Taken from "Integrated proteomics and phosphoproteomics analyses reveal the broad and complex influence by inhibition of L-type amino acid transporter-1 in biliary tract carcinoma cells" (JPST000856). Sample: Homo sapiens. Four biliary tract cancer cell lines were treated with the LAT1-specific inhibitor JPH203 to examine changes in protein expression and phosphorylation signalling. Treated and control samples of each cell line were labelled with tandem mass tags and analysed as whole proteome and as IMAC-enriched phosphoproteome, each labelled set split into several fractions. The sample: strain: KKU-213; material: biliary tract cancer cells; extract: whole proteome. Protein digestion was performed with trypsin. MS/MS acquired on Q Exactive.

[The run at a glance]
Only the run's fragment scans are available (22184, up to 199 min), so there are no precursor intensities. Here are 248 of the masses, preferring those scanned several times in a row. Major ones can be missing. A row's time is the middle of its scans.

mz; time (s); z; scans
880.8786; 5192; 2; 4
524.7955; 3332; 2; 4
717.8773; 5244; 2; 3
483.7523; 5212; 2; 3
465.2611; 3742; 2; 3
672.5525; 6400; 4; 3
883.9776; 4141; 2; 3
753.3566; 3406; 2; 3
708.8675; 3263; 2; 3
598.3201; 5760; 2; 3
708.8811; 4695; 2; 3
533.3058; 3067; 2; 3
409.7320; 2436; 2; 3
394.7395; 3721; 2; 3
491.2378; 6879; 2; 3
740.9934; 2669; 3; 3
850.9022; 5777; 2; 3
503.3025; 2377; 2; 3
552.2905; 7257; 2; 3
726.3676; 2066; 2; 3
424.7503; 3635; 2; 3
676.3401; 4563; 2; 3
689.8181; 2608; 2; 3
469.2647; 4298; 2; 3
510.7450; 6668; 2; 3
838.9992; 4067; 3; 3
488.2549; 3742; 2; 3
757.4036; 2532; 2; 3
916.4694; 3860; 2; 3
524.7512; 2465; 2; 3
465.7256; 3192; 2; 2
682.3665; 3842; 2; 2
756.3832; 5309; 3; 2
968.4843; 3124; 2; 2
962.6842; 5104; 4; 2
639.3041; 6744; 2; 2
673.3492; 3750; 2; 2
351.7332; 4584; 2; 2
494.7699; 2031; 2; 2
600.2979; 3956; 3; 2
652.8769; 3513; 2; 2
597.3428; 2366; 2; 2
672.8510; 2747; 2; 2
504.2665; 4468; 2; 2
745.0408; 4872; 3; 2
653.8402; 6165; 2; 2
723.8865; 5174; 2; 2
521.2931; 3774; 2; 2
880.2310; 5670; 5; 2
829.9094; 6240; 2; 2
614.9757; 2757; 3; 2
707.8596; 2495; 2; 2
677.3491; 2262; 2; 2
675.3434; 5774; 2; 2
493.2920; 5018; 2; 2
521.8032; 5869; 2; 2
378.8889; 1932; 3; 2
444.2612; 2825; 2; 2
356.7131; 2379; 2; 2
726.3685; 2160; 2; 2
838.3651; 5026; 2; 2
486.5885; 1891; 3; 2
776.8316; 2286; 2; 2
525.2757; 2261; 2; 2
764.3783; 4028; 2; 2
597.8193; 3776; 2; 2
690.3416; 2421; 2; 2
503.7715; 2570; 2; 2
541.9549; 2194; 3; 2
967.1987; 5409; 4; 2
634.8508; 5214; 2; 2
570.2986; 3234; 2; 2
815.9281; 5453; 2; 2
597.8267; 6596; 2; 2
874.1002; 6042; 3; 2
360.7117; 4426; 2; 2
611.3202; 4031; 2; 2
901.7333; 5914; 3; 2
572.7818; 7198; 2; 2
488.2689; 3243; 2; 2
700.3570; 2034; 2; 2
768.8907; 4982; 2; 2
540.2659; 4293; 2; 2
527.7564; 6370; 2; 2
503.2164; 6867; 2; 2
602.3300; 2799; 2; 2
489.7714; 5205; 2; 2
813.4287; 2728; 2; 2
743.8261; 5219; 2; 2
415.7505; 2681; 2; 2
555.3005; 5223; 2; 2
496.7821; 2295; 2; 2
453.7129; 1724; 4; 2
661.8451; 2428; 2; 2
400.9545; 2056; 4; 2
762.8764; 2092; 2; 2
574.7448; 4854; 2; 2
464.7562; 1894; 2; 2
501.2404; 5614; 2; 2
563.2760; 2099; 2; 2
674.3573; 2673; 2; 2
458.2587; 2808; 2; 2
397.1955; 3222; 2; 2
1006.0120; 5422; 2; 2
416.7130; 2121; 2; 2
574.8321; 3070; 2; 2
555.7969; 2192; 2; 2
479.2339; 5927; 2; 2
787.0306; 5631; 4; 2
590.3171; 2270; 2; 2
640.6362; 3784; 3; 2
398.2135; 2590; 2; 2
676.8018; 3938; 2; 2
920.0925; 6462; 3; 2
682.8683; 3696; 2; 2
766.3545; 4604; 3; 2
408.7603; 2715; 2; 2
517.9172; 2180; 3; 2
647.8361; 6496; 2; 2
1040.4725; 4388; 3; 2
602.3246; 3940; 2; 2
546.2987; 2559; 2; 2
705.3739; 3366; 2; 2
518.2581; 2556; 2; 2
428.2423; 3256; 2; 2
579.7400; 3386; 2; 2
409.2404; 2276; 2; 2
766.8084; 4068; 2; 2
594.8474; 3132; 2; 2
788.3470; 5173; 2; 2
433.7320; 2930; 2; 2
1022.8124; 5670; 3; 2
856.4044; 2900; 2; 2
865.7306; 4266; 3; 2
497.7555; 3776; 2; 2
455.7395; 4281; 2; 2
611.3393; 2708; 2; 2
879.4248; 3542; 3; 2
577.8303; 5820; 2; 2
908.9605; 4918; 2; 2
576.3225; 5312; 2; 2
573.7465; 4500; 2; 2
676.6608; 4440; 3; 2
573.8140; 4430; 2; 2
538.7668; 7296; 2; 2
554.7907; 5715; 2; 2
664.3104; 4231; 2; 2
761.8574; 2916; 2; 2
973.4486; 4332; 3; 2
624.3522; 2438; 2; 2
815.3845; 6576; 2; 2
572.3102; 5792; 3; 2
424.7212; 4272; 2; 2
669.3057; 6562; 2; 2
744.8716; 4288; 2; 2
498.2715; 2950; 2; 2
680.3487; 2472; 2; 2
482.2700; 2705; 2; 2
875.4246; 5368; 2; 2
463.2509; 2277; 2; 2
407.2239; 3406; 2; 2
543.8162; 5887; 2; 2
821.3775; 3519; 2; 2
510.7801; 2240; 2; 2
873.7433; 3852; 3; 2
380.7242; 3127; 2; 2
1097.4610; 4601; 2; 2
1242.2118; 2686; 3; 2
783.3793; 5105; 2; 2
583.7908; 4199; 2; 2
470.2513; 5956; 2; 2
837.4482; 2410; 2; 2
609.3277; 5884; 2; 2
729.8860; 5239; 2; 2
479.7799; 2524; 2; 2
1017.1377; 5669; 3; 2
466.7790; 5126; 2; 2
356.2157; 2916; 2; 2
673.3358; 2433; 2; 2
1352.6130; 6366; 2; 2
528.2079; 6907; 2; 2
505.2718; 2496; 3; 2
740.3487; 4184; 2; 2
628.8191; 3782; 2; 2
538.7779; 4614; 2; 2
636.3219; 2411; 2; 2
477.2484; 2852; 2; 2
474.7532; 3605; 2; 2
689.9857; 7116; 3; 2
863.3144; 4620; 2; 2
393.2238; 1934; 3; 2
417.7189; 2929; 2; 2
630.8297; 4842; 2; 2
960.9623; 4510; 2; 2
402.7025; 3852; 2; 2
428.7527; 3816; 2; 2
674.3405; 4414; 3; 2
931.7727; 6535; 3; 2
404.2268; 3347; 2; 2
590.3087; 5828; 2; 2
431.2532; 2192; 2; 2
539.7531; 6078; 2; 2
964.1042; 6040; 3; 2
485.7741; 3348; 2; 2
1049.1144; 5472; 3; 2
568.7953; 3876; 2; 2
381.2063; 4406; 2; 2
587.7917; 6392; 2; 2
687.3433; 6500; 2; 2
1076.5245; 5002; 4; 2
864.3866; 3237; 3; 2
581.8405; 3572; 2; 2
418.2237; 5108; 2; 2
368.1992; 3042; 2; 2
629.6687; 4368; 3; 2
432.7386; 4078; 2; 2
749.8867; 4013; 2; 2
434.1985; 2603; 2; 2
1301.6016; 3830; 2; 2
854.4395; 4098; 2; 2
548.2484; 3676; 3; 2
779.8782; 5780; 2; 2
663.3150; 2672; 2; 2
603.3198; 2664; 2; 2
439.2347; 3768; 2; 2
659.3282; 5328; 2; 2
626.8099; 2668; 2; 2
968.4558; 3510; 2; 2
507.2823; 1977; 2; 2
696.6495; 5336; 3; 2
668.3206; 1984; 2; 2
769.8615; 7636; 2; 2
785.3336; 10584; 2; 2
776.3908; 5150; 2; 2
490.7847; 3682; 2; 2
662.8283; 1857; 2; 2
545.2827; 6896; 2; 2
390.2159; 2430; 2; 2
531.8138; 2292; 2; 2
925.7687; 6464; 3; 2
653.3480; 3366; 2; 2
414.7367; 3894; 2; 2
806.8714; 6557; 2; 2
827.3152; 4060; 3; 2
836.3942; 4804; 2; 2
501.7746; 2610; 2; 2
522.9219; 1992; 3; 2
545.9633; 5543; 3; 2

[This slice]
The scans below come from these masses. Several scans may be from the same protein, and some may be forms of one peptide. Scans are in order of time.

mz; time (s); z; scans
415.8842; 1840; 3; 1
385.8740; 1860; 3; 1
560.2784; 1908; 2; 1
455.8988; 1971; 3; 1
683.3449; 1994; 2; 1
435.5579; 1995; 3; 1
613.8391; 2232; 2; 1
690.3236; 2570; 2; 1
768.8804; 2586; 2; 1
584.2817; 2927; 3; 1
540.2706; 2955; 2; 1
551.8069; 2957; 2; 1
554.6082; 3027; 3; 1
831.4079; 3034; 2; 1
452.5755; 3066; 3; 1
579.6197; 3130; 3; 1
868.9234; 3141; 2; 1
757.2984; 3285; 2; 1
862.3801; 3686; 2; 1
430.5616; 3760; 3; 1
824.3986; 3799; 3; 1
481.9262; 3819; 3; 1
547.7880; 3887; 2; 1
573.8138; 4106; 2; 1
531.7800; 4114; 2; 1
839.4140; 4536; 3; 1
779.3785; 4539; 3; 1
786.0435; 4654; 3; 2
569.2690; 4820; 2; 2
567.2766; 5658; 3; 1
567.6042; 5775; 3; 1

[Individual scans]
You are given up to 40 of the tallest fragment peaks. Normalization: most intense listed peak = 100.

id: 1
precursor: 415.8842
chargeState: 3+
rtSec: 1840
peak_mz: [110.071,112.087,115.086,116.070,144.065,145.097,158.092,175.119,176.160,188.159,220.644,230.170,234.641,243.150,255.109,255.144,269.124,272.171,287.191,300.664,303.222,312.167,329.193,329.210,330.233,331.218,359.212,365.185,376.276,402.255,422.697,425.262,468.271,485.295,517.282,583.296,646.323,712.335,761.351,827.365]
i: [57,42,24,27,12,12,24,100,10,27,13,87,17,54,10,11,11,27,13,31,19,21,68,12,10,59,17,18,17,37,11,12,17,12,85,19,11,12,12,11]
Call: (+229.16)-TADEDRGPR (0.99)
Explained peaks: 175.119 is y1, 230.170 is whole tag, 517.282 is b3, 329.193 is y3, 331.218 is b1, 243.150 is y4^2, 112.087 is Imm-R-NH3, 402.255 is b2, 300.664 is y5^2, 272.171 is y2, 158.092 is y1-NH3, 312.167 is y3-NH3, 303.222 is a1, 583.296 is y5-NH3, 365.185 is y6^2, 468.271 is y4-NH3, 485.295 is y4, 761.351 is b5, 712.335 is y6-NH3, 255.144 is y2-NH3, 422.697 is y7^2, 827.365 is y7-NH3, 646.323 is b4

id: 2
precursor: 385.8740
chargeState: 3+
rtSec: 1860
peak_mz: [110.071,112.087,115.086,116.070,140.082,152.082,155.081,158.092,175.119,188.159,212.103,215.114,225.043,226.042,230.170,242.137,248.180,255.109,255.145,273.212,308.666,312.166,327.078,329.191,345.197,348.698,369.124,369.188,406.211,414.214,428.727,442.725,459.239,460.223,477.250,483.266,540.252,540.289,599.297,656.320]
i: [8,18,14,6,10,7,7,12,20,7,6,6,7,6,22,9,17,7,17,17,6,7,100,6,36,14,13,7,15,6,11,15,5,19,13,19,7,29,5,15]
Call: (+229.16)-N(+0.98)DRGPGGPR (0.99)
Explained peaks: 345.197 is b1, 540.289 is y6, 230.170 is whole tag, 175.119 is y1, 460.223 is b2, 483.266 is y5, 112.087 is Imm-R-NH3, 255.145 is y2-NH3, 656.320 is b4-NH3, 406.211 is y8^2, 442.725 is b7^2, 348.698 is y7^2, 158.092 is y1-NH3, 242.137 is y5^2, 155.081 is internal GP, 312.166 is y3-NH3, 369.188 is y4-NH3, 212.103 is internal GPG, 414.214 is b6^2, 308.666 is b3^2, 329.191 is y3, 599.297 is b3-NH3

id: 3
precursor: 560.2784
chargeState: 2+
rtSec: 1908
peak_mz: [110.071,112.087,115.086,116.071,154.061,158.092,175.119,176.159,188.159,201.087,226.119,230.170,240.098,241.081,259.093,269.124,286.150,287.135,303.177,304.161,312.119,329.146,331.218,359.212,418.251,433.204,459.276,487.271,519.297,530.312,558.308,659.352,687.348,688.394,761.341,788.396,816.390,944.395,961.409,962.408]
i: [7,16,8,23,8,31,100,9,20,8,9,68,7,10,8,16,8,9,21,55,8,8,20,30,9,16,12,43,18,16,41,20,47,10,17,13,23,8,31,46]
Call: (+229.16)-EQAEEER (0.99)
Explained peaks: 175.119 is y1, 230.170 is whole tag, 304.161 is y2, 687.348 is b4, 487.271 is b2, 558.308 is b3, 158.092 is y1-NH3, 359.212 is b1, 816.390 is b5, 659.352 is a4, 331.218 is a1, 761.341 is y6, 112.087 is Imm-R-NH3, 433.204 is y3, 530.312 is a3, 788.396 is a5, 459.276 is a2, 241.081 is internal EE-H2O, 287.135 is y2-NH3, 329.146 is internal QAE, 201.087 is internal AE, 286.150 is y2-H2O, 259.093 is internal EE

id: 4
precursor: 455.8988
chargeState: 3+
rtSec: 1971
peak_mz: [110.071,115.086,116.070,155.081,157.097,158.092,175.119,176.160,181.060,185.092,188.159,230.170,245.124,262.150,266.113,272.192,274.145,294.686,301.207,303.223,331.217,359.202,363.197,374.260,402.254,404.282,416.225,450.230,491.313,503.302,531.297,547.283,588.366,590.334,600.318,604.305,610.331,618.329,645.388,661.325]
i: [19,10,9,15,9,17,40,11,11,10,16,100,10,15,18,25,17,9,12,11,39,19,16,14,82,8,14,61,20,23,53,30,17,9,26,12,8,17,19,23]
Call: (+229.16)-TAESSGGPSTSR (0.99)
Explained peaks: 230.170 is whole tag, 402.254 is b2, 450.230 is y4, 531.297 is b3, 175.119 is y1, 331.217 is b1, 547.283 is y5, 600.318 is b4-H2O, 661.325 is y7, 503.302 is a3, 158.092 is y1-NH3, 274.145 is y5^2, 618.329 is b4, 363.197 is y3, 262.150 is y2, 155.081 is internal GP, 374.260 is a2, 604.305 is y6, 303.223 is a1, 185.092 is internal PS, 245.124 is y2-NH3, 157.097 is internal PS-CO, 590.334 is a4

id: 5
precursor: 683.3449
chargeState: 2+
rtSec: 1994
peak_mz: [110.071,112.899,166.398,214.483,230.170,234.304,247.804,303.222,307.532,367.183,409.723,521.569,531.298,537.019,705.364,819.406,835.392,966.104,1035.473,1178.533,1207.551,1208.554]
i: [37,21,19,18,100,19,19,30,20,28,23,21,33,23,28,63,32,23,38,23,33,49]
Call: (+229.16)-TAESSGGPSTSR (0.90)
Explained peaks: 230.170 is whole tag, 819.406 is b7, 1035.473 is y11, 531.298 is b3, 835.392 is y9, 303.222 is a1, 705.364 is b5

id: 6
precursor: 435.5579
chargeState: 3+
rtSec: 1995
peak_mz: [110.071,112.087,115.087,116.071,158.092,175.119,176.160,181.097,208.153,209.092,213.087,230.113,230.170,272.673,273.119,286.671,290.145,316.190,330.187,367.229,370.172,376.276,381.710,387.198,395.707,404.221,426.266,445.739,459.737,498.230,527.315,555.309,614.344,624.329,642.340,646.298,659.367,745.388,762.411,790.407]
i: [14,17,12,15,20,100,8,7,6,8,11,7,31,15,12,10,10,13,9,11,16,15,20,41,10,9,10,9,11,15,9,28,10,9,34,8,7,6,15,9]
Call: (+229.16)-GRMDTQPDR (0.99)
Explained peaks: 175.119 is y1, 387.198 is y3, 230.170 is whole tag, 158.092 is y1-NH3, 112.087 is Imm-R-NH3, 370.172 is y3-NH3, 498.230 is y4-NH3, 762.411 is a5, 273.119 is y2-NH3, 459.737 is b6^2, 213.087 is internal PD, 395.707 is b5^2, 290.145 is y2, 426.266 is b2-NH3, 790.407 is b5, 230.113 is internal TQ

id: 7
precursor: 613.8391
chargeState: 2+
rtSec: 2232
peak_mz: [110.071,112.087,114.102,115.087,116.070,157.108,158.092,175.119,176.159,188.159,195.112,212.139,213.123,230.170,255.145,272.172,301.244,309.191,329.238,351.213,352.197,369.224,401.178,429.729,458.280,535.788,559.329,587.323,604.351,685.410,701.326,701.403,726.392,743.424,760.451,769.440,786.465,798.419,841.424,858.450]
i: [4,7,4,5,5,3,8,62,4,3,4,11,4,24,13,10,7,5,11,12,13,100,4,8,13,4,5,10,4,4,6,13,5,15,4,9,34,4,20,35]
Call: (+229.16)-VEERDPPR (0.99)
Explained peaks: 369.224 is y3, 175.119 is y1, 858.450 is b5, 230.170 is whole tag, 841.424 is b5-NH3, 743.424 is b4, 458.280 is b2, 352.197 is y3-NH3, 255.145 is y2-NH3, 351.213 is y3-H2O, 329.238 is b1, 587.323 is b3, 272.172 is y2, 429.729 is b5^2, 158.092 is y1-NH3, 301.244 is a1, 112.087 is Imm-R-NH3, 559.329 is a3, 726.392 is b4-NH3, 401.178 is internal ERD, 195.112 is internal PP, 157.108 is y1-H2O

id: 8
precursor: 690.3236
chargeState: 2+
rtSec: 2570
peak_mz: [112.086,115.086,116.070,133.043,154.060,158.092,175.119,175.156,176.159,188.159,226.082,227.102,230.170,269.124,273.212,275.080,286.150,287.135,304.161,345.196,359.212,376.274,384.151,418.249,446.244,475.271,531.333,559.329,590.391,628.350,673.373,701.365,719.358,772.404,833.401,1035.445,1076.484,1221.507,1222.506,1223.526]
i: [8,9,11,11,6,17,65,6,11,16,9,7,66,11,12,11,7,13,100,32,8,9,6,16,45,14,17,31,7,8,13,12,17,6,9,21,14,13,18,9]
Call: (+229.16)-DTIC(+57.02)NQDER (0.99)
Explained peaks: 304.161 is y2, 230.170 is whole tag, 175.119 is y1, 446.244 is b2, 345.196 is b1, 559.329 is b3, 1035.445 is y8, 531.333 is a3, 719.358 is b4, 158.092 is y1-NH3, 418.249 is a2, 1076.484 is b7, 287.135 is y2-NH3, 275.080 is internal C(+57.02)N, 133.043 is Imm-C(cam), 833.401 is b5, 112.086 is Imm-R-NH3, 286.150 is y2-H2O

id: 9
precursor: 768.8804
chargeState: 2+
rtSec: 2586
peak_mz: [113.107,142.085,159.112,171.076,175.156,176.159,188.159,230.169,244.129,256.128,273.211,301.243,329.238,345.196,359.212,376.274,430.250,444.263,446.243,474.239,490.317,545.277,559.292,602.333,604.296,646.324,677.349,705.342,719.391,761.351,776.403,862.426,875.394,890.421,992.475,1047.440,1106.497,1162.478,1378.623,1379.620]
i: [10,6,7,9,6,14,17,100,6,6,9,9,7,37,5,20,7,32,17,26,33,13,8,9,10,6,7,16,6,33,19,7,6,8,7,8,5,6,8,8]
Call: (+229.16)-DEATDGGGDNK(+229.16) (0.99)
Explained peaks: 230.169 is whole tag, 345.196 is b1, 761.351 is b5, 490.317 is y2, 474.239 is b2, 376.274 is y1, 776.403 is y6, 446.243 is a2, 545.277 is b3, 1047.440 is b9, 992.475 is y8, 646.324 is b4, 875.394 is b7, 719.391 is y5

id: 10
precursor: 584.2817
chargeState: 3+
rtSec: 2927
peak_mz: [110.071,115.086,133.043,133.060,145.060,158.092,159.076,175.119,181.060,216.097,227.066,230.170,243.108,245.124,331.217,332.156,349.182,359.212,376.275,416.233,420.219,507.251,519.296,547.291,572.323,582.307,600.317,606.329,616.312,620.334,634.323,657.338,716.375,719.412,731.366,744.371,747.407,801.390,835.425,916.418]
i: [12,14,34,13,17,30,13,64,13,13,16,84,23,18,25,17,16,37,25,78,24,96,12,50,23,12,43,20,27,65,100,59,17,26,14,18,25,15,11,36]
Call: (+229.16)-EGPSGSGDSQLSASSR (0.90)
Explained peaks: 507.251 is y5, 230.170 is whole tag, 416.233 is b2, 620.334 is y6, 175.119 is y1, 657.338 is b5, 600.317 is b4, 359.212 is b1, 916.418 is b8, 158.092 is y1-NH3, 331.217 is a1, 420.219 is y4, 572.323 is a4, 744.371 is b6, 245.124 is y2-NH3, 145.060 is internal SG, 332.156 is y3-NH3, 716.375 is a6, 349.182 is y3, 801.390 is b7, 731.366 is y7-NH3, 216.097 is internal SQ, 159.076 is internal SA, 582.307 is b4-H2O, 835.425 is y8

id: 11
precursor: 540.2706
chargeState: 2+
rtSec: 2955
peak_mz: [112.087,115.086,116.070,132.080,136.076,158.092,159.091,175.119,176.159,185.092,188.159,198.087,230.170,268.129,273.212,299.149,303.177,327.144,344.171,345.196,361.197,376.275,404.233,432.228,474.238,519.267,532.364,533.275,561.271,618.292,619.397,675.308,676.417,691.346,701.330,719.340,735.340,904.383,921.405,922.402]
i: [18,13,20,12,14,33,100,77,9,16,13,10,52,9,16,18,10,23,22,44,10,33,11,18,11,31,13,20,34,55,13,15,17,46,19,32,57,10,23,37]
Call: (+229.16)-DSEGTWR (0.99)
Explained peaks: 159.091 is Imm-W, 175.119 is y1, 735.340 is y6, 618.292 is b4, 230.170 is whole tag, 691.346 is a5, 345.196 is b1, 561.271 is b3, 158.092 is y1-NH3, 719.340 is b5, 519.267 is y4, 344.171 is y2-NH3, 533.275 is a3, 701.330 is b5-H2O, 432.228 is b2, 112.087 is Imm-R-NH3, 404.233 is a2, 361.197 is y2

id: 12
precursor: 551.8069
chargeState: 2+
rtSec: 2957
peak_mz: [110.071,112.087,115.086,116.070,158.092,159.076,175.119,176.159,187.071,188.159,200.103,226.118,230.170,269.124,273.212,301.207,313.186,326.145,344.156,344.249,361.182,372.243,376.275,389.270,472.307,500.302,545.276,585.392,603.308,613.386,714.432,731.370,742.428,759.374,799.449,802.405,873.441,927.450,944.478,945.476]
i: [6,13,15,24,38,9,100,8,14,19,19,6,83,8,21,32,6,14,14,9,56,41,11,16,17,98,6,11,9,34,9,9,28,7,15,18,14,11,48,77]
Call: (+229.16)-AAQLEGER (0.99)
Explained peaks: 175.119 is y1, 500.302 is b3, 230.170 is whole tag, 361.182 is y3, 372.243 is b2, 158.092 is y1-NH3, 613.386 is b4, 301.207 is b1, 742.428 is b5, 273.212 is a1, 200.103 is internal AQ, 802.405 is y7, 472.307 is a3, 799.449 is b6, 344.156 is y3-NH3, 187.071 is internal EG, 112.087 is Imm-R-NH3, 585.392 is a4, 714.432 is a5, 344.249 is a2, 731.370 is y6, 159.076 is internal EG-CO, 603.308 is y5, 313.186 is internal AQL

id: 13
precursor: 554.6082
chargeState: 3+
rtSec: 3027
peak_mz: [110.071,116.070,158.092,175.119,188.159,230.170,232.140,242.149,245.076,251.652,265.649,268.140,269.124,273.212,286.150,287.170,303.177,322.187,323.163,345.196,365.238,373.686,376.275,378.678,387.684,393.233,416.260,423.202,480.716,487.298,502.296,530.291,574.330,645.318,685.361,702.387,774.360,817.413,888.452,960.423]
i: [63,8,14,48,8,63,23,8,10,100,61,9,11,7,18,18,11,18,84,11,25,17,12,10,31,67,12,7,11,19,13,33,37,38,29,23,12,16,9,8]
Call: (+229.16)-YHDEADQSALQR (0.99)
Explained peaks: 323.163 is b3^2, 393.233 is b1, 110.071 is Imm-H, 230.170 is whole tag, 265.649 is b2^2, 175.119 is y1, 645.318 is b3, 574.330 is y5, 530.291 is b2, 387.684 is b4^2, 685.361 is y6-NH3, 365.238 is a1, 702.387 is y6, 487.298 is y4, 286.150 is y2-NH3, 817.413 is y7, 158.092 is y1-NH3, 502.296 is a2, 416.260 is y3, 774.360 is b4, 303.177 is y2, 480.716 is b6^2, 245.076 is internal DE, 378.678 is b4-H2O^2, 888.452 is y8, 242.149 is internal LQ, 960.423 is b6, 423.202 is b5^2

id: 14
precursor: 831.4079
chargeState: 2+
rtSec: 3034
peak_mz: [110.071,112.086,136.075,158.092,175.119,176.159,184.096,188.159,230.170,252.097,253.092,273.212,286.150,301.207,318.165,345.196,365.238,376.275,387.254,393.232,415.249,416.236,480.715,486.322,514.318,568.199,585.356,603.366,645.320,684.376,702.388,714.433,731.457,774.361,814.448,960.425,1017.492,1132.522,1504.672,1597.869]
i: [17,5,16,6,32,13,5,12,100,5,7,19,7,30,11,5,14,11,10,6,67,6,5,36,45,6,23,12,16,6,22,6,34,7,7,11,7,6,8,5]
The same neutral mass as scan 13, at another charge and at about the same time. Recurring here: that scan's b1, b3, b4, b6, b6^2, y1 and y6.
Call: (+229.16)-YHDEADQSALQR (0.99)
Explained peaks: 230.170 is whole tag, 175.119 is y1, 702.388 is y6, 110.071 is Imm-H, 645.320 is b3, 136.075 is Imm-Y, 365.238 is a1, 960.425 is b6, 286.150 is y2-NH3, 1017.492 is y9, 774.361 is b4, 393.232 is b1, 158.092 is y1-NH3, 684.376 is y6-H2O, 1132.522 is y10, 112.086 is Imm-R-NH3, 480.715 is b6^2

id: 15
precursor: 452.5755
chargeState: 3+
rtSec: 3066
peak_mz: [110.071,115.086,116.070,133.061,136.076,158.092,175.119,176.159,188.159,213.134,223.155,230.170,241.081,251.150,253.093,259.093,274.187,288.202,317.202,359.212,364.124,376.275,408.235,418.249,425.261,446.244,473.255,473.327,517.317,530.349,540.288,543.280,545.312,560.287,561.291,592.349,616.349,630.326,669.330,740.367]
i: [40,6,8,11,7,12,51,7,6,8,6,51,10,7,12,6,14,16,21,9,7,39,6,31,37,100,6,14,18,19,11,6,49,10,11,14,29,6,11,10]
Call: (+229.16)-SEVAAEN(+0.98)HLR (0.99)
Explained peaks: 446.244 is b2, 175.119 is y1, 230.170 is whole tag, 545.312 is b3, 110.071 is Imm-H, 425.261 is y3, 418.249 is a2, 616.349 is b4, 317.202 is b1, 517.317 is a3, 288.202 is y2, 158.092 is y1-NH3, 253.093 is internal N(+0.98)H, 540.288 is y4, 669.330 is y5, 740.367 is y6, 213.134 is y3^2, 251.150 is internal HL, 408.235 is y3-NH3, 223.155 is internal HL-CO

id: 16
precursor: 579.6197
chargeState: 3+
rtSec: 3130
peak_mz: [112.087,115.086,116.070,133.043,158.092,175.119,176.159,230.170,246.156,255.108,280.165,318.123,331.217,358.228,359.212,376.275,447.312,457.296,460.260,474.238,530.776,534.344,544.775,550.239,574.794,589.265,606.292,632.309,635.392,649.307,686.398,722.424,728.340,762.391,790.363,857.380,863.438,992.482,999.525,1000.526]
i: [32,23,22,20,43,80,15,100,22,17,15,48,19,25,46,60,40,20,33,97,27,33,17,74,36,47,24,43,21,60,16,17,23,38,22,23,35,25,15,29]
Call: (+229.16)-EDDRETLVSQC(+57.02)R (0.99)
Explained peaks: 230.170 is whole tag, 474.238 is b2, 175.119 is y1, 550.239 is y4, 649.307 is y5, 318.123 is y2-NH3, 589.265 is b3, 359.212 is b1, 158.092 is y1-NH3, 632.309 is y10^2, 762.391 is y6, 574.794 is y9^2, 863.438 is y7, 112.087 is Imm-R-NH3, 992.482 is y8, 857.380 is b5-NH3, 728.340 is b4-NH3, 133.043 is Imm-C(cam), 331.217 is a1, 544.775 is b7^2

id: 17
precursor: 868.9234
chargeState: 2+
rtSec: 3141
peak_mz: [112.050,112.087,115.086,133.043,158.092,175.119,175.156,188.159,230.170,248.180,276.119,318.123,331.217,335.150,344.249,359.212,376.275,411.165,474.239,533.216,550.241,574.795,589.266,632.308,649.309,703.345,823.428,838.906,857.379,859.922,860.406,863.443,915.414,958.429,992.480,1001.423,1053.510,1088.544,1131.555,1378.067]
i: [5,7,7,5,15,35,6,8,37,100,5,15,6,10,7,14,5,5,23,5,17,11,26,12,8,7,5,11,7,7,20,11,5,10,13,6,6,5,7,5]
The same neutral mass as scan 16, at another charge and at about the same time. The peaks in common include that scan's b3, y1, y4, y5, y7, y8, y9^2 and y10^2.
Call: (+229.16)-EDDRETLVSQC(+57.02)R (0.99)
Explained peaks: 230.170 is whole tag, 175.119 is y1, 589.266 is b3, 474.239 is b2, 860.406 is precursor-NH3^2, 550.241 is y4, 318.123 is y2-NH3, 158.092 is y1-NH3, 359.212 is b1, 992.480 is y8, 632.308 is y10^2, 863.443 is y7, 574.795 is y9^2, 958.429 is b6-NH3, 335.150 is y2, 649.309 is y5, 1131.555 is y9-NH3, 857.379 is b5-NH3, 859.922 is precursor-H2O^2, 112.087 is Imm-R-NH3, 331.217 is a1, 1088.544 is b7, 533.216 is y4-NH3, 133.043 is Imm-C(cam)

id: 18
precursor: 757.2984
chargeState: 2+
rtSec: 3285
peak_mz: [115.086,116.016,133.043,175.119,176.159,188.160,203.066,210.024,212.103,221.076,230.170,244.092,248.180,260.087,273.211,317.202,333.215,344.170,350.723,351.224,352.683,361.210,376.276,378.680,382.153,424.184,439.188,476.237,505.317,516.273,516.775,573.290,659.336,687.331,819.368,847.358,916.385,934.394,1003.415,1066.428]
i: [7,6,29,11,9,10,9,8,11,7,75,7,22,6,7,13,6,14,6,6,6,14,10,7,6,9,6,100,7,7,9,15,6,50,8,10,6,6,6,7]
Call: (+229.16)-MDPNC(+57.02)SC(+57.02)AAGDS (0.99)
Explained peaks: 476.237 is b2, 230.170 is whole tag, 687.331 is b4, 133.043 is Imm-C(cam), 573.290 is b3, 361.210 is b1, 212.103 is internal PN, 847.358 is b5, 203.066 is y2-H2O, 819.368 is a5, 221.076 is y2, 244.092 is internal AGD, 260.087 is y3-H2O, 934.394 is b6, 659.336 is a4, 916.385 is b6-H2O, 333.215 is a1

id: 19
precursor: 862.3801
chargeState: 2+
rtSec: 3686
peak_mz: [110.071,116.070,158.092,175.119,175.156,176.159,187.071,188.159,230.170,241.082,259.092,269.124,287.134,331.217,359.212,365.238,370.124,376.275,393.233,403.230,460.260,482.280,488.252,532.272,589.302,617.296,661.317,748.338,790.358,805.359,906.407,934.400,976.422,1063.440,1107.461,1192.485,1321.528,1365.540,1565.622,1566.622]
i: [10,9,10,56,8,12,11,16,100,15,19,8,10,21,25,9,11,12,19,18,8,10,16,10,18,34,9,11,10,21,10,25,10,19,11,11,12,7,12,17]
Call: (+229.16)-EEEMGEEEEVER (0.99)
Explained peaks: 230.170 is whole tag, 175.119 is y1, 617.296 is b3, 934.400 is b6, 359.212 is b1, 805.359 is b5, 331.217 is a1, 259.092 is internal EE, 1063.440 is b7, 403.230 is y3, 589.302 is a3, 488.252 is b2, 241.082 is internal EE-H2O, 1321.528 is b9, 748.338 is b4, 1192.485 is b8, 1107.461 is y9, 187.071 is internal GE, 976.422 is y8, 287.134 is y2-NH3, 158.092 is y1-NH3, 906.407 is a6, 532.272 is y4, 790.358 is y6, 661.317 is y5, 460.260 is a2, 1365.540 is y11

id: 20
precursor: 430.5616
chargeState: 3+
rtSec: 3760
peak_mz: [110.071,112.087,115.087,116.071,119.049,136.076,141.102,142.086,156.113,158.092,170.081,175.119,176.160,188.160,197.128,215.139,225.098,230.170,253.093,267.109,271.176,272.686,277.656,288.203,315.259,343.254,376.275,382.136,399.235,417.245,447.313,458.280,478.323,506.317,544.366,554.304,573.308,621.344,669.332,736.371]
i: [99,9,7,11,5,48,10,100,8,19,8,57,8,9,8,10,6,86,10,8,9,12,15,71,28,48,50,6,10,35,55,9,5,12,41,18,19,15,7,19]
Call: (+229.16)-LYN(+0.98)N(+0.98)HEIR (0.99)
Explained peaks: 110.071 is Imm-H, 230.170 is whole tag, 288.203 is y2, 175.119 is y1, 136.076 is Imm-Y, 343.254 is b1, 417.245 is y3, 315.259 is a1, 158.092 is y1-NH3, 736.371 is b4, 554.304 is y4, 621.344 is b3, 277.656 is y4^2, 506.317 is b2, 253.093 is internal N(+0.98)H, 399.235 is y3-H2O, 271.176 is y2-NH3, 112.087 is Imm-R-NH3, 267.109 is internal HE, 669.332 is y5, 225.098 is internal N(+0.98)H-CO, 382.136 is internal N(+0.98)HE, 478.323 is a2

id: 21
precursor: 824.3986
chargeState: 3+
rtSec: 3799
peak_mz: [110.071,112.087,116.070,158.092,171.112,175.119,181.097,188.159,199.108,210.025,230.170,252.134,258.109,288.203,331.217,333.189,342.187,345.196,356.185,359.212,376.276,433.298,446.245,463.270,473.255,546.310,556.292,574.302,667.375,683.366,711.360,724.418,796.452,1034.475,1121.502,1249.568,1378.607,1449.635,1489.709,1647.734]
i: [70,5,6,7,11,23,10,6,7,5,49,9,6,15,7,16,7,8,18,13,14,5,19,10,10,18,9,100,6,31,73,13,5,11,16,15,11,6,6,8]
Call: (+229.16)-ESQHIPTAEGASGSNTEEEIR (0.99)
Explained peaks: 574.302 is b3, 711.360 is b4, 110.071 is Imm-H, 230.170 is whole tag, 683.366 is a4, 175.119 is y1, 446.245 is b2, 546.310 is a3, 356.185 is b4^2, 1121.502 is y10, 1249.568 is y12, 288.203 is y2, 359.212 is b1, 171.112 is internal PT-CO, 1034.475 is y9, 1378.607 is y13, 181.097 is internal PT-H2O, 556.292 is b3-H2O, 1647.734 is y16, 331.217 is a1, 199.108 is internal PT, 158.092 is y1-NH3, 258.109 is internal AEG, 1449.635 is y14, 112.087 is Imm-R-NH3

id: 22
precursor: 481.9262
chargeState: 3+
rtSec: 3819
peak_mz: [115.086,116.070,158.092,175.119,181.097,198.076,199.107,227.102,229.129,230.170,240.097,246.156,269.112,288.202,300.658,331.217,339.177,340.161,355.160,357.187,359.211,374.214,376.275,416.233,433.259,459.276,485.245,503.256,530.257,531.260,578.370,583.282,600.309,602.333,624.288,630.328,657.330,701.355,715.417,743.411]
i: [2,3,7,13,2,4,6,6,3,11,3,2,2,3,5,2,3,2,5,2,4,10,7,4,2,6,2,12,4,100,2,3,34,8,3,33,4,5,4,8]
Call: (+229.16)-EGDVLTPEQAR (0.99)
Explained peaks: 531.260 is b3, 600.309 is y5, 630.328 is b4, 175.119 is y1, 503.256 is y4, 230.170 is whole tag, 374.214 is y3, 602.333 is a4, 743.411 is b5, 158.092 is y1-NH3, 227.102 is internal PE, 199.107 is internal TP, 701.355 is y6, 355.160 is internal PEQ, 300.658 is y5^2, 359.211 is b1, 715.417 is a5, 416.233 is b2, 229.129 is y2-NH3, 583.282 is y5-NH3, 357.187 is y3-NH3, 485.245 is y4-H2O, 331.217 is a1, 246.156 is y2, 181.097 is internal TP-H2O

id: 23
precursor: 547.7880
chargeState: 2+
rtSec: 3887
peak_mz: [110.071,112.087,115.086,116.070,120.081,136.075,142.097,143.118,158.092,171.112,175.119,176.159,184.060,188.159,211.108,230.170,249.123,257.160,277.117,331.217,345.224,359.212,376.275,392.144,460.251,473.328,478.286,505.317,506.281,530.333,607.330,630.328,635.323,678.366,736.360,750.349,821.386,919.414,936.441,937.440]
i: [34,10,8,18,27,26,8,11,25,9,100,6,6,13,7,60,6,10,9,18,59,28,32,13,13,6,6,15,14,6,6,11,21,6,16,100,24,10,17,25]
Call: (+229.16)-EFEDAVR (0.99)
Explained peaks: 750.349 is b4, 175.119 is y1, 230.170 is whole tag, 345.224 is y3, 359.212 is b1, 120.081 is Imm-F, 158.092 is y1-NH3, 821.386 is b5, 635.323 is b3, 331.217 is a1, 736.360 is y6, 506.281 is b2, 392.144 is internal FED, 460.251 is y4, 143.118 is internal AV-CO, 112.087 is Imm-R-NH3, 257.160 is y2-NH3, 171.112 is internal AV, 277.117 is internal FE, 607.330 is a3, 478.286 is a2, 249.123 is internal FE-CO

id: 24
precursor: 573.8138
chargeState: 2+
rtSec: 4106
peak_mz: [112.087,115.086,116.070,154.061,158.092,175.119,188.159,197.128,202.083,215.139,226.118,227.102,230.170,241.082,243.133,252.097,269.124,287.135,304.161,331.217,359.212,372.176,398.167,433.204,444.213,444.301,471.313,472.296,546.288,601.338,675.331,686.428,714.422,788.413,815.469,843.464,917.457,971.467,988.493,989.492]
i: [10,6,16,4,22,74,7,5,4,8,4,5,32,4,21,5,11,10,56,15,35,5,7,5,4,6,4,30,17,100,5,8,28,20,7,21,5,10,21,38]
Call: (+229.16)-ELEIEER (0.99)
Explained peaks: 601.338 is b3, 175.119 is y1, 304.161 is y2, 359.212 is b1, 230.170 is whole tag, 472.296 is b2, 714.422 is b4, 158.092 is y1-NH3, 243.133 is internal LE, 843.464 is b5, 788.413 is y6, 546.288 is y4, 331.217 is a1, 112.087 is Imm-R-NH3, 287.135 is y2-NH3, 215.139 is internal LE-CO, 686.428 is a4, 815.469 is a5, 444.301 is a2, 372.176 is internal EIE, 433.204 is y3, 675.331 is y5

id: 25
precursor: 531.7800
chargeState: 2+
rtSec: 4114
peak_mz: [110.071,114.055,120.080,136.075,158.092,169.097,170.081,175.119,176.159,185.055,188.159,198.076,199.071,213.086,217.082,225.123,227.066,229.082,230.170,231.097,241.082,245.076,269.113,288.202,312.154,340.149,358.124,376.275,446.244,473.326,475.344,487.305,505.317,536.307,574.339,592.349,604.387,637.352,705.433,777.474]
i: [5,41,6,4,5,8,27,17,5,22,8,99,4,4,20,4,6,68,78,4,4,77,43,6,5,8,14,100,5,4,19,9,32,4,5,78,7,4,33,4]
Call: (+42.01)-ADELSEK(+229.16) (0.99)
Explained peaks: 376.275 is y1, 230.170 is whole tag, 592.349 is y3, 245.076 is internal DE, 229.082 is b2, 114.055 is b1, 705.433 is y4, 505.317 is y2, 217.082 is internal SE, 358.124 is b3, 487.305 is y2-H2O, 227.066 is internal DE-H2O, 574.339 is y3-H2O, 199.071 is internal SE-H2O

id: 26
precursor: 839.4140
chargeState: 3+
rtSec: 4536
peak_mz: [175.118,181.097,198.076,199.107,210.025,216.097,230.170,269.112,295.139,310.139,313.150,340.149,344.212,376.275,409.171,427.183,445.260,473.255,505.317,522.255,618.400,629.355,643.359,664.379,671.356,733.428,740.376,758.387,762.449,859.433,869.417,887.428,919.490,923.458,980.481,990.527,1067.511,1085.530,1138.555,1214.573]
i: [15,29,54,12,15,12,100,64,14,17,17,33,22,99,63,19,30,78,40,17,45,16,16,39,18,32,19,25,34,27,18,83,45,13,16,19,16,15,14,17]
Call: (+229.16)-NEPTSEPTEPSQAGEDLEK(+229.16) (0.90)
Explained peaks: 230.170 is whole tag, 376.275 is y1, 887.428 is b6, 473.255 is b2, 618.400 is y3, 919.490 is y6, 505.317 is y2, 733.428 is y4, 445.260 is a2, 181.097 is internal PT-H2O, 859.433 is a6, 758.387 is b5, 344.212 is b1, 740.376 is b5-H2O, 990.527 is y7, 671.356 is b4, 869.417 is b6-H2O, 313.150 is internal PSQ, 1214.573 is b9, 643.359 is a4, 1067.511 is b8-H2O, 1085.530 is b8, 295.139 is internal PSQ-H2O, 199.107 is internal PT, 216.097 is internal SQ

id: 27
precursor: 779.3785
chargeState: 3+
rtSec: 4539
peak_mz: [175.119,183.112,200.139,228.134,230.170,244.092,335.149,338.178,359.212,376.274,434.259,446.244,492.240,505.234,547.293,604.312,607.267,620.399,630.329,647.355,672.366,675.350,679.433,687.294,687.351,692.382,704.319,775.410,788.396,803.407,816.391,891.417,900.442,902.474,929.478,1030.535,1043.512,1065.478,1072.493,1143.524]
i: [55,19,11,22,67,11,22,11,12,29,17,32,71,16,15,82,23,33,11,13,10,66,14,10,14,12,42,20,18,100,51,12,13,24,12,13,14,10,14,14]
Call: (+229.16)-SEPSGEINIDSSGETVGSGER (0.90)
Explained peaks: 230.170 is whole tag, 175.119 is y1, 816.391 is b6, 704.319 is y14^2, 446.244 is b2, 788.396 is a6, 505.234 is y5, 1043.512 is b8, 687.351 is b5, 929.478 is b7, 891.417 is y9, 630.329 is b4, 1065.478 is y11

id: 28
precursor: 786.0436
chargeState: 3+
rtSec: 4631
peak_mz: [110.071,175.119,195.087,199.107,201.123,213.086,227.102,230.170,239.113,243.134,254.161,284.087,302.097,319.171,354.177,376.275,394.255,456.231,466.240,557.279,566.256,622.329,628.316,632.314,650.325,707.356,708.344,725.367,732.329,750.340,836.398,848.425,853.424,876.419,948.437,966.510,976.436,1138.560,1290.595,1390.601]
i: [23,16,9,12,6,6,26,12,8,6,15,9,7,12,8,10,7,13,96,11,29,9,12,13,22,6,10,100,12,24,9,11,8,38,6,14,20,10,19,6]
Call: no reliable match

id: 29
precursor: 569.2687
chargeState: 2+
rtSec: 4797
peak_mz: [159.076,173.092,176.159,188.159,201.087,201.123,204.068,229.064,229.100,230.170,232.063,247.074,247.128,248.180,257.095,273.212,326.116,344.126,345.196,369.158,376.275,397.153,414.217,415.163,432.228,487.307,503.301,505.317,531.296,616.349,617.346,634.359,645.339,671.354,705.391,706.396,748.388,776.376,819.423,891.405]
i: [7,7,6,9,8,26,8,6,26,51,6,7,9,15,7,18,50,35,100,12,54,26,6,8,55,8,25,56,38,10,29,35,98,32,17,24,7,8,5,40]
Call: (+229.16)-N(+0.98)SVNMDLD (0.99)
Explained peaks: 345.196 is b1, 645.339 is b4, 432.228 is b2, 230.170 is whole tag, 891.405 is b6, 531.296 is b3, 617.346 is a4, 503.301 is a3, 247.128 is y2, 776.376 is b5, 748.388 is a5, 414.217 is b2-H2O

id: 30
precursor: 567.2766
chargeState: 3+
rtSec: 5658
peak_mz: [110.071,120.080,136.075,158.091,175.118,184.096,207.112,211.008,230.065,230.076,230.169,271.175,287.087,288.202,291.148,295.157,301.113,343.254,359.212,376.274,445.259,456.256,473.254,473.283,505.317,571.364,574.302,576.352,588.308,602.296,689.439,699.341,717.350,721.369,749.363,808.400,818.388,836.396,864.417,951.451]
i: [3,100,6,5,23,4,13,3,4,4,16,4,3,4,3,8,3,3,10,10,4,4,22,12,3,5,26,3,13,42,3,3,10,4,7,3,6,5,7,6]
Call: (+229.16)-ENEFSFEDNAIR (0.99)
Explained peaks: 120.080 is Imm-F, 602.296 is b3, 574.302 is a3, 175.118 is y1, 473.254 is b2, 230.169 is whole tag, 588.308 is y5, 473.283 is y4, 717.350 is y6, 359.212 is b1, 749.363 is b4, 864.417 is y7, 818.388 is b5-H2O, 951.451 is y8, 158.091 is y1-NH3, 836.396 is b5, 288.202 is y2, 721.369 is a4, 271.175 is y2-NH3, 456.256 is y4-NH3, 445.259 is a2, 230.076 is internal DN, 301.113 is internal DNA, 699.341 is y6-H2O, 808.400 is a5

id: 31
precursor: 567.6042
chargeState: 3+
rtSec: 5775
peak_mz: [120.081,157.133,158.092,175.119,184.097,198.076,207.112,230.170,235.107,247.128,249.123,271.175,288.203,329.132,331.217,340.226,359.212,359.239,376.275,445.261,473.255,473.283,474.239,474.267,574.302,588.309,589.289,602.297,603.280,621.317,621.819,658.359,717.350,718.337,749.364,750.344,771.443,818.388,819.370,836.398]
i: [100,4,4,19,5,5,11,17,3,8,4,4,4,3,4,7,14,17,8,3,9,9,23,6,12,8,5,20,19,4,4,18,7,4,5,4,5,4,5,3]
Against scan 30, this peptide measures about 0.98 Da heavier. The peaks in common include scan 30's b1, b2, b3, b4, b5, y1 and y2. Shifted by that mass: scan 30's y4 to 474.267, y5 to 589.289, y6 to 718.337.
Call: (+229.16)-ENEFSFEDN(+0.98)AIR (0.90)
Explained peaks: 120.081 is Imm-F, 602.297 is b3, 175.119 is y1, 359.239 is y3, 230.170 is whole tag, 359.212 is b1, 574.302 is a3, 207.112 is internal FS-CO, 473.255 is b2, 474.267 is y4, 749.364 is b4, 819.370 is b5-NH3, 589.289 is y5, 158.092 is y1-NH3, 818.388 is b5-H2O, 288.203 is y2, 718.337 is y6, 331.217 is a1, 271.175 is y2-NH3, 836.398 is b5, 445.261 is a2, 235.107 is internal FS

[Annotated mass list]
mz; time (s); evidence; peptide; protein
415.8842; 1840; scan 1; (+229.16)-TADEDRGPR; EIF3A
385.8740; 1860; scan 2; (+229.16)-N(+0.98)DRGPGGPR; G3BP2
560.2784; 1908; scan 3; (+229.16)-EQAEEER; ATP5IF1
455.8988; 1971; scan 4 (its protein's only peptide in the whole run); (+229.16)-TAESSGGPSTSR; ERCC3 (rests on one peptide)
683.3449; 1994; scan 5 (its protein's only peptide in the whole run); (+229.16)-TAESSGGPSTSR; ERCC3 (rests on one peptide)
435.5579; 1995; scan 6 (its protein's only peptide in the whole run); (+229.16)-GRMDTQPDR; GAS2L1 (rests on one peptide)
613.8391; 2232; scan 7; (+229.16)-VEERDPPR; EIF3A
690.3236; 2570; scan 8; (+229.16)-DTIC(+57.02)NQDER; CORO1C
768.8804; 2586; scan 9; (+229.16)-DEATDGGGDNK(+229.16); CHD4
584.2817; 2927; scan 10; (+229.16)-EGPSGSGDSQLSASSR; GTF3C1
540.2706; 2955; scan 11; (+229.16)-DSEGTWR; EIF3A
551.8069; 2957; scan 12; (+229.16)-AAQLEGER; HIP1R
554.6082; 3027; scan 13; (+229.16)-YHDEADQSALQR; GTF3C1
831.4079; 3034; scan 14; (+229.16)-YHDEADQSALQR; GTF3C1
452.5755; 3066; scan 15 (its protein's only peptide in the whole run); (+229.16)-SEVAAEN(+0.98)HLR; PDIA5 (rests on one peptide)
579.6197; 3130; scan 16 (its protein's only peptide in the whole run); (+229.16)-EDDRETLVSQC(+57.02)R; ANLN (rests on one peptide)
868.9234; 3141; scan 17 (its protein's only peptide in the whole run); (+229.16)-EDDRETLVSQC(+57.02)R; ANLN (rests on one peptide)
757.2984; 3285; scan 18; (+229.16)-MDPNC(+57.02)SC(+57.02)AAGDS; MT2A
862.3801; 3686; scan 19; (+229.16)-EEEMGEEEEVER; CHD4
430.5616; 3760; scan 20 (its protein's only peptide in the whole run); (+229.16)-LYN(+0.98)N(+0.98)HEIR; SYNCRIP (rests on one peptide)
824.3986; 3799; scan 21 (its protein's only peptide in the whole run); (+229.16)-ESQHIPTAEGASGSNTEEEIR; KANK2 (rests on one peptide)
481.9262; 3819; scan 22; (+229.16)-EGDVLTPEQAR; MRTO4
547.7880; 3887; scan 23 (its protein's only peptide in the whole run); (+229.16)-EFEDAVR; EDEM3 (rests on one peptide)
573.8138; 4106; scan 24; (+229.16)-ELEIEER; EIF3A
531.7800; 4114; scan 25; (+42.01)-ADELSEK(+229.16); CAV1
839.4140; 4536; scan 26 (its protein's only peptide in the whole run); (+229.16)-NEPTSEPTEPSQAGEDLEK(+229.16); JADE2 (rests on one peptide)
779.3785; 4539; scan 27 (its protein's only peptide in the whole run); (+229.16)-SEPSGEINIDSSGETVGSGER; NCAPD3 (rests on one peptide)
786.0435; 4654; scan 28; unlabelled; -
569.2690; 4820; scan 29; (+229.16)-N(+0.98)SVNMDLD; HSPH1
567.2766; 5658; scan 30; (+229.16)-ENEFSFEDNAIR; CHD4 (or a close relative)
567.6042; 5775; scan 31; (+229.16)-ENEFSFEDN(+0.98)AIR; CHD4 (or a close relative)

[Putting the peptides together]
- Scans 1, 7, 11 and 24: 4 peptides of Eukaryotic translation initiation factor 3 subunit A (EIF3A, Q14152). These scans cover residues 862-868, 894-900, 1031-1039 and 1321-1328 of its 1382 residues.
- Scans 9, 19, 30 and 31: 3 peptides of Chromodomain-helicase-DNA-binding protein 4 (CHD4, Q14839). These scans cover residues 818-829, 1229-1239 and 1289-1300 of its 1912 residues. 1 of the peptides could also come from a close relative.
- Scans 10, 13 and 14: 2 peptides of General transcription factor 3C polypeptide 1 (GTF3C1, Q12789). These scans cover residues 743-758 and 1246-1257 of its 2109 residues.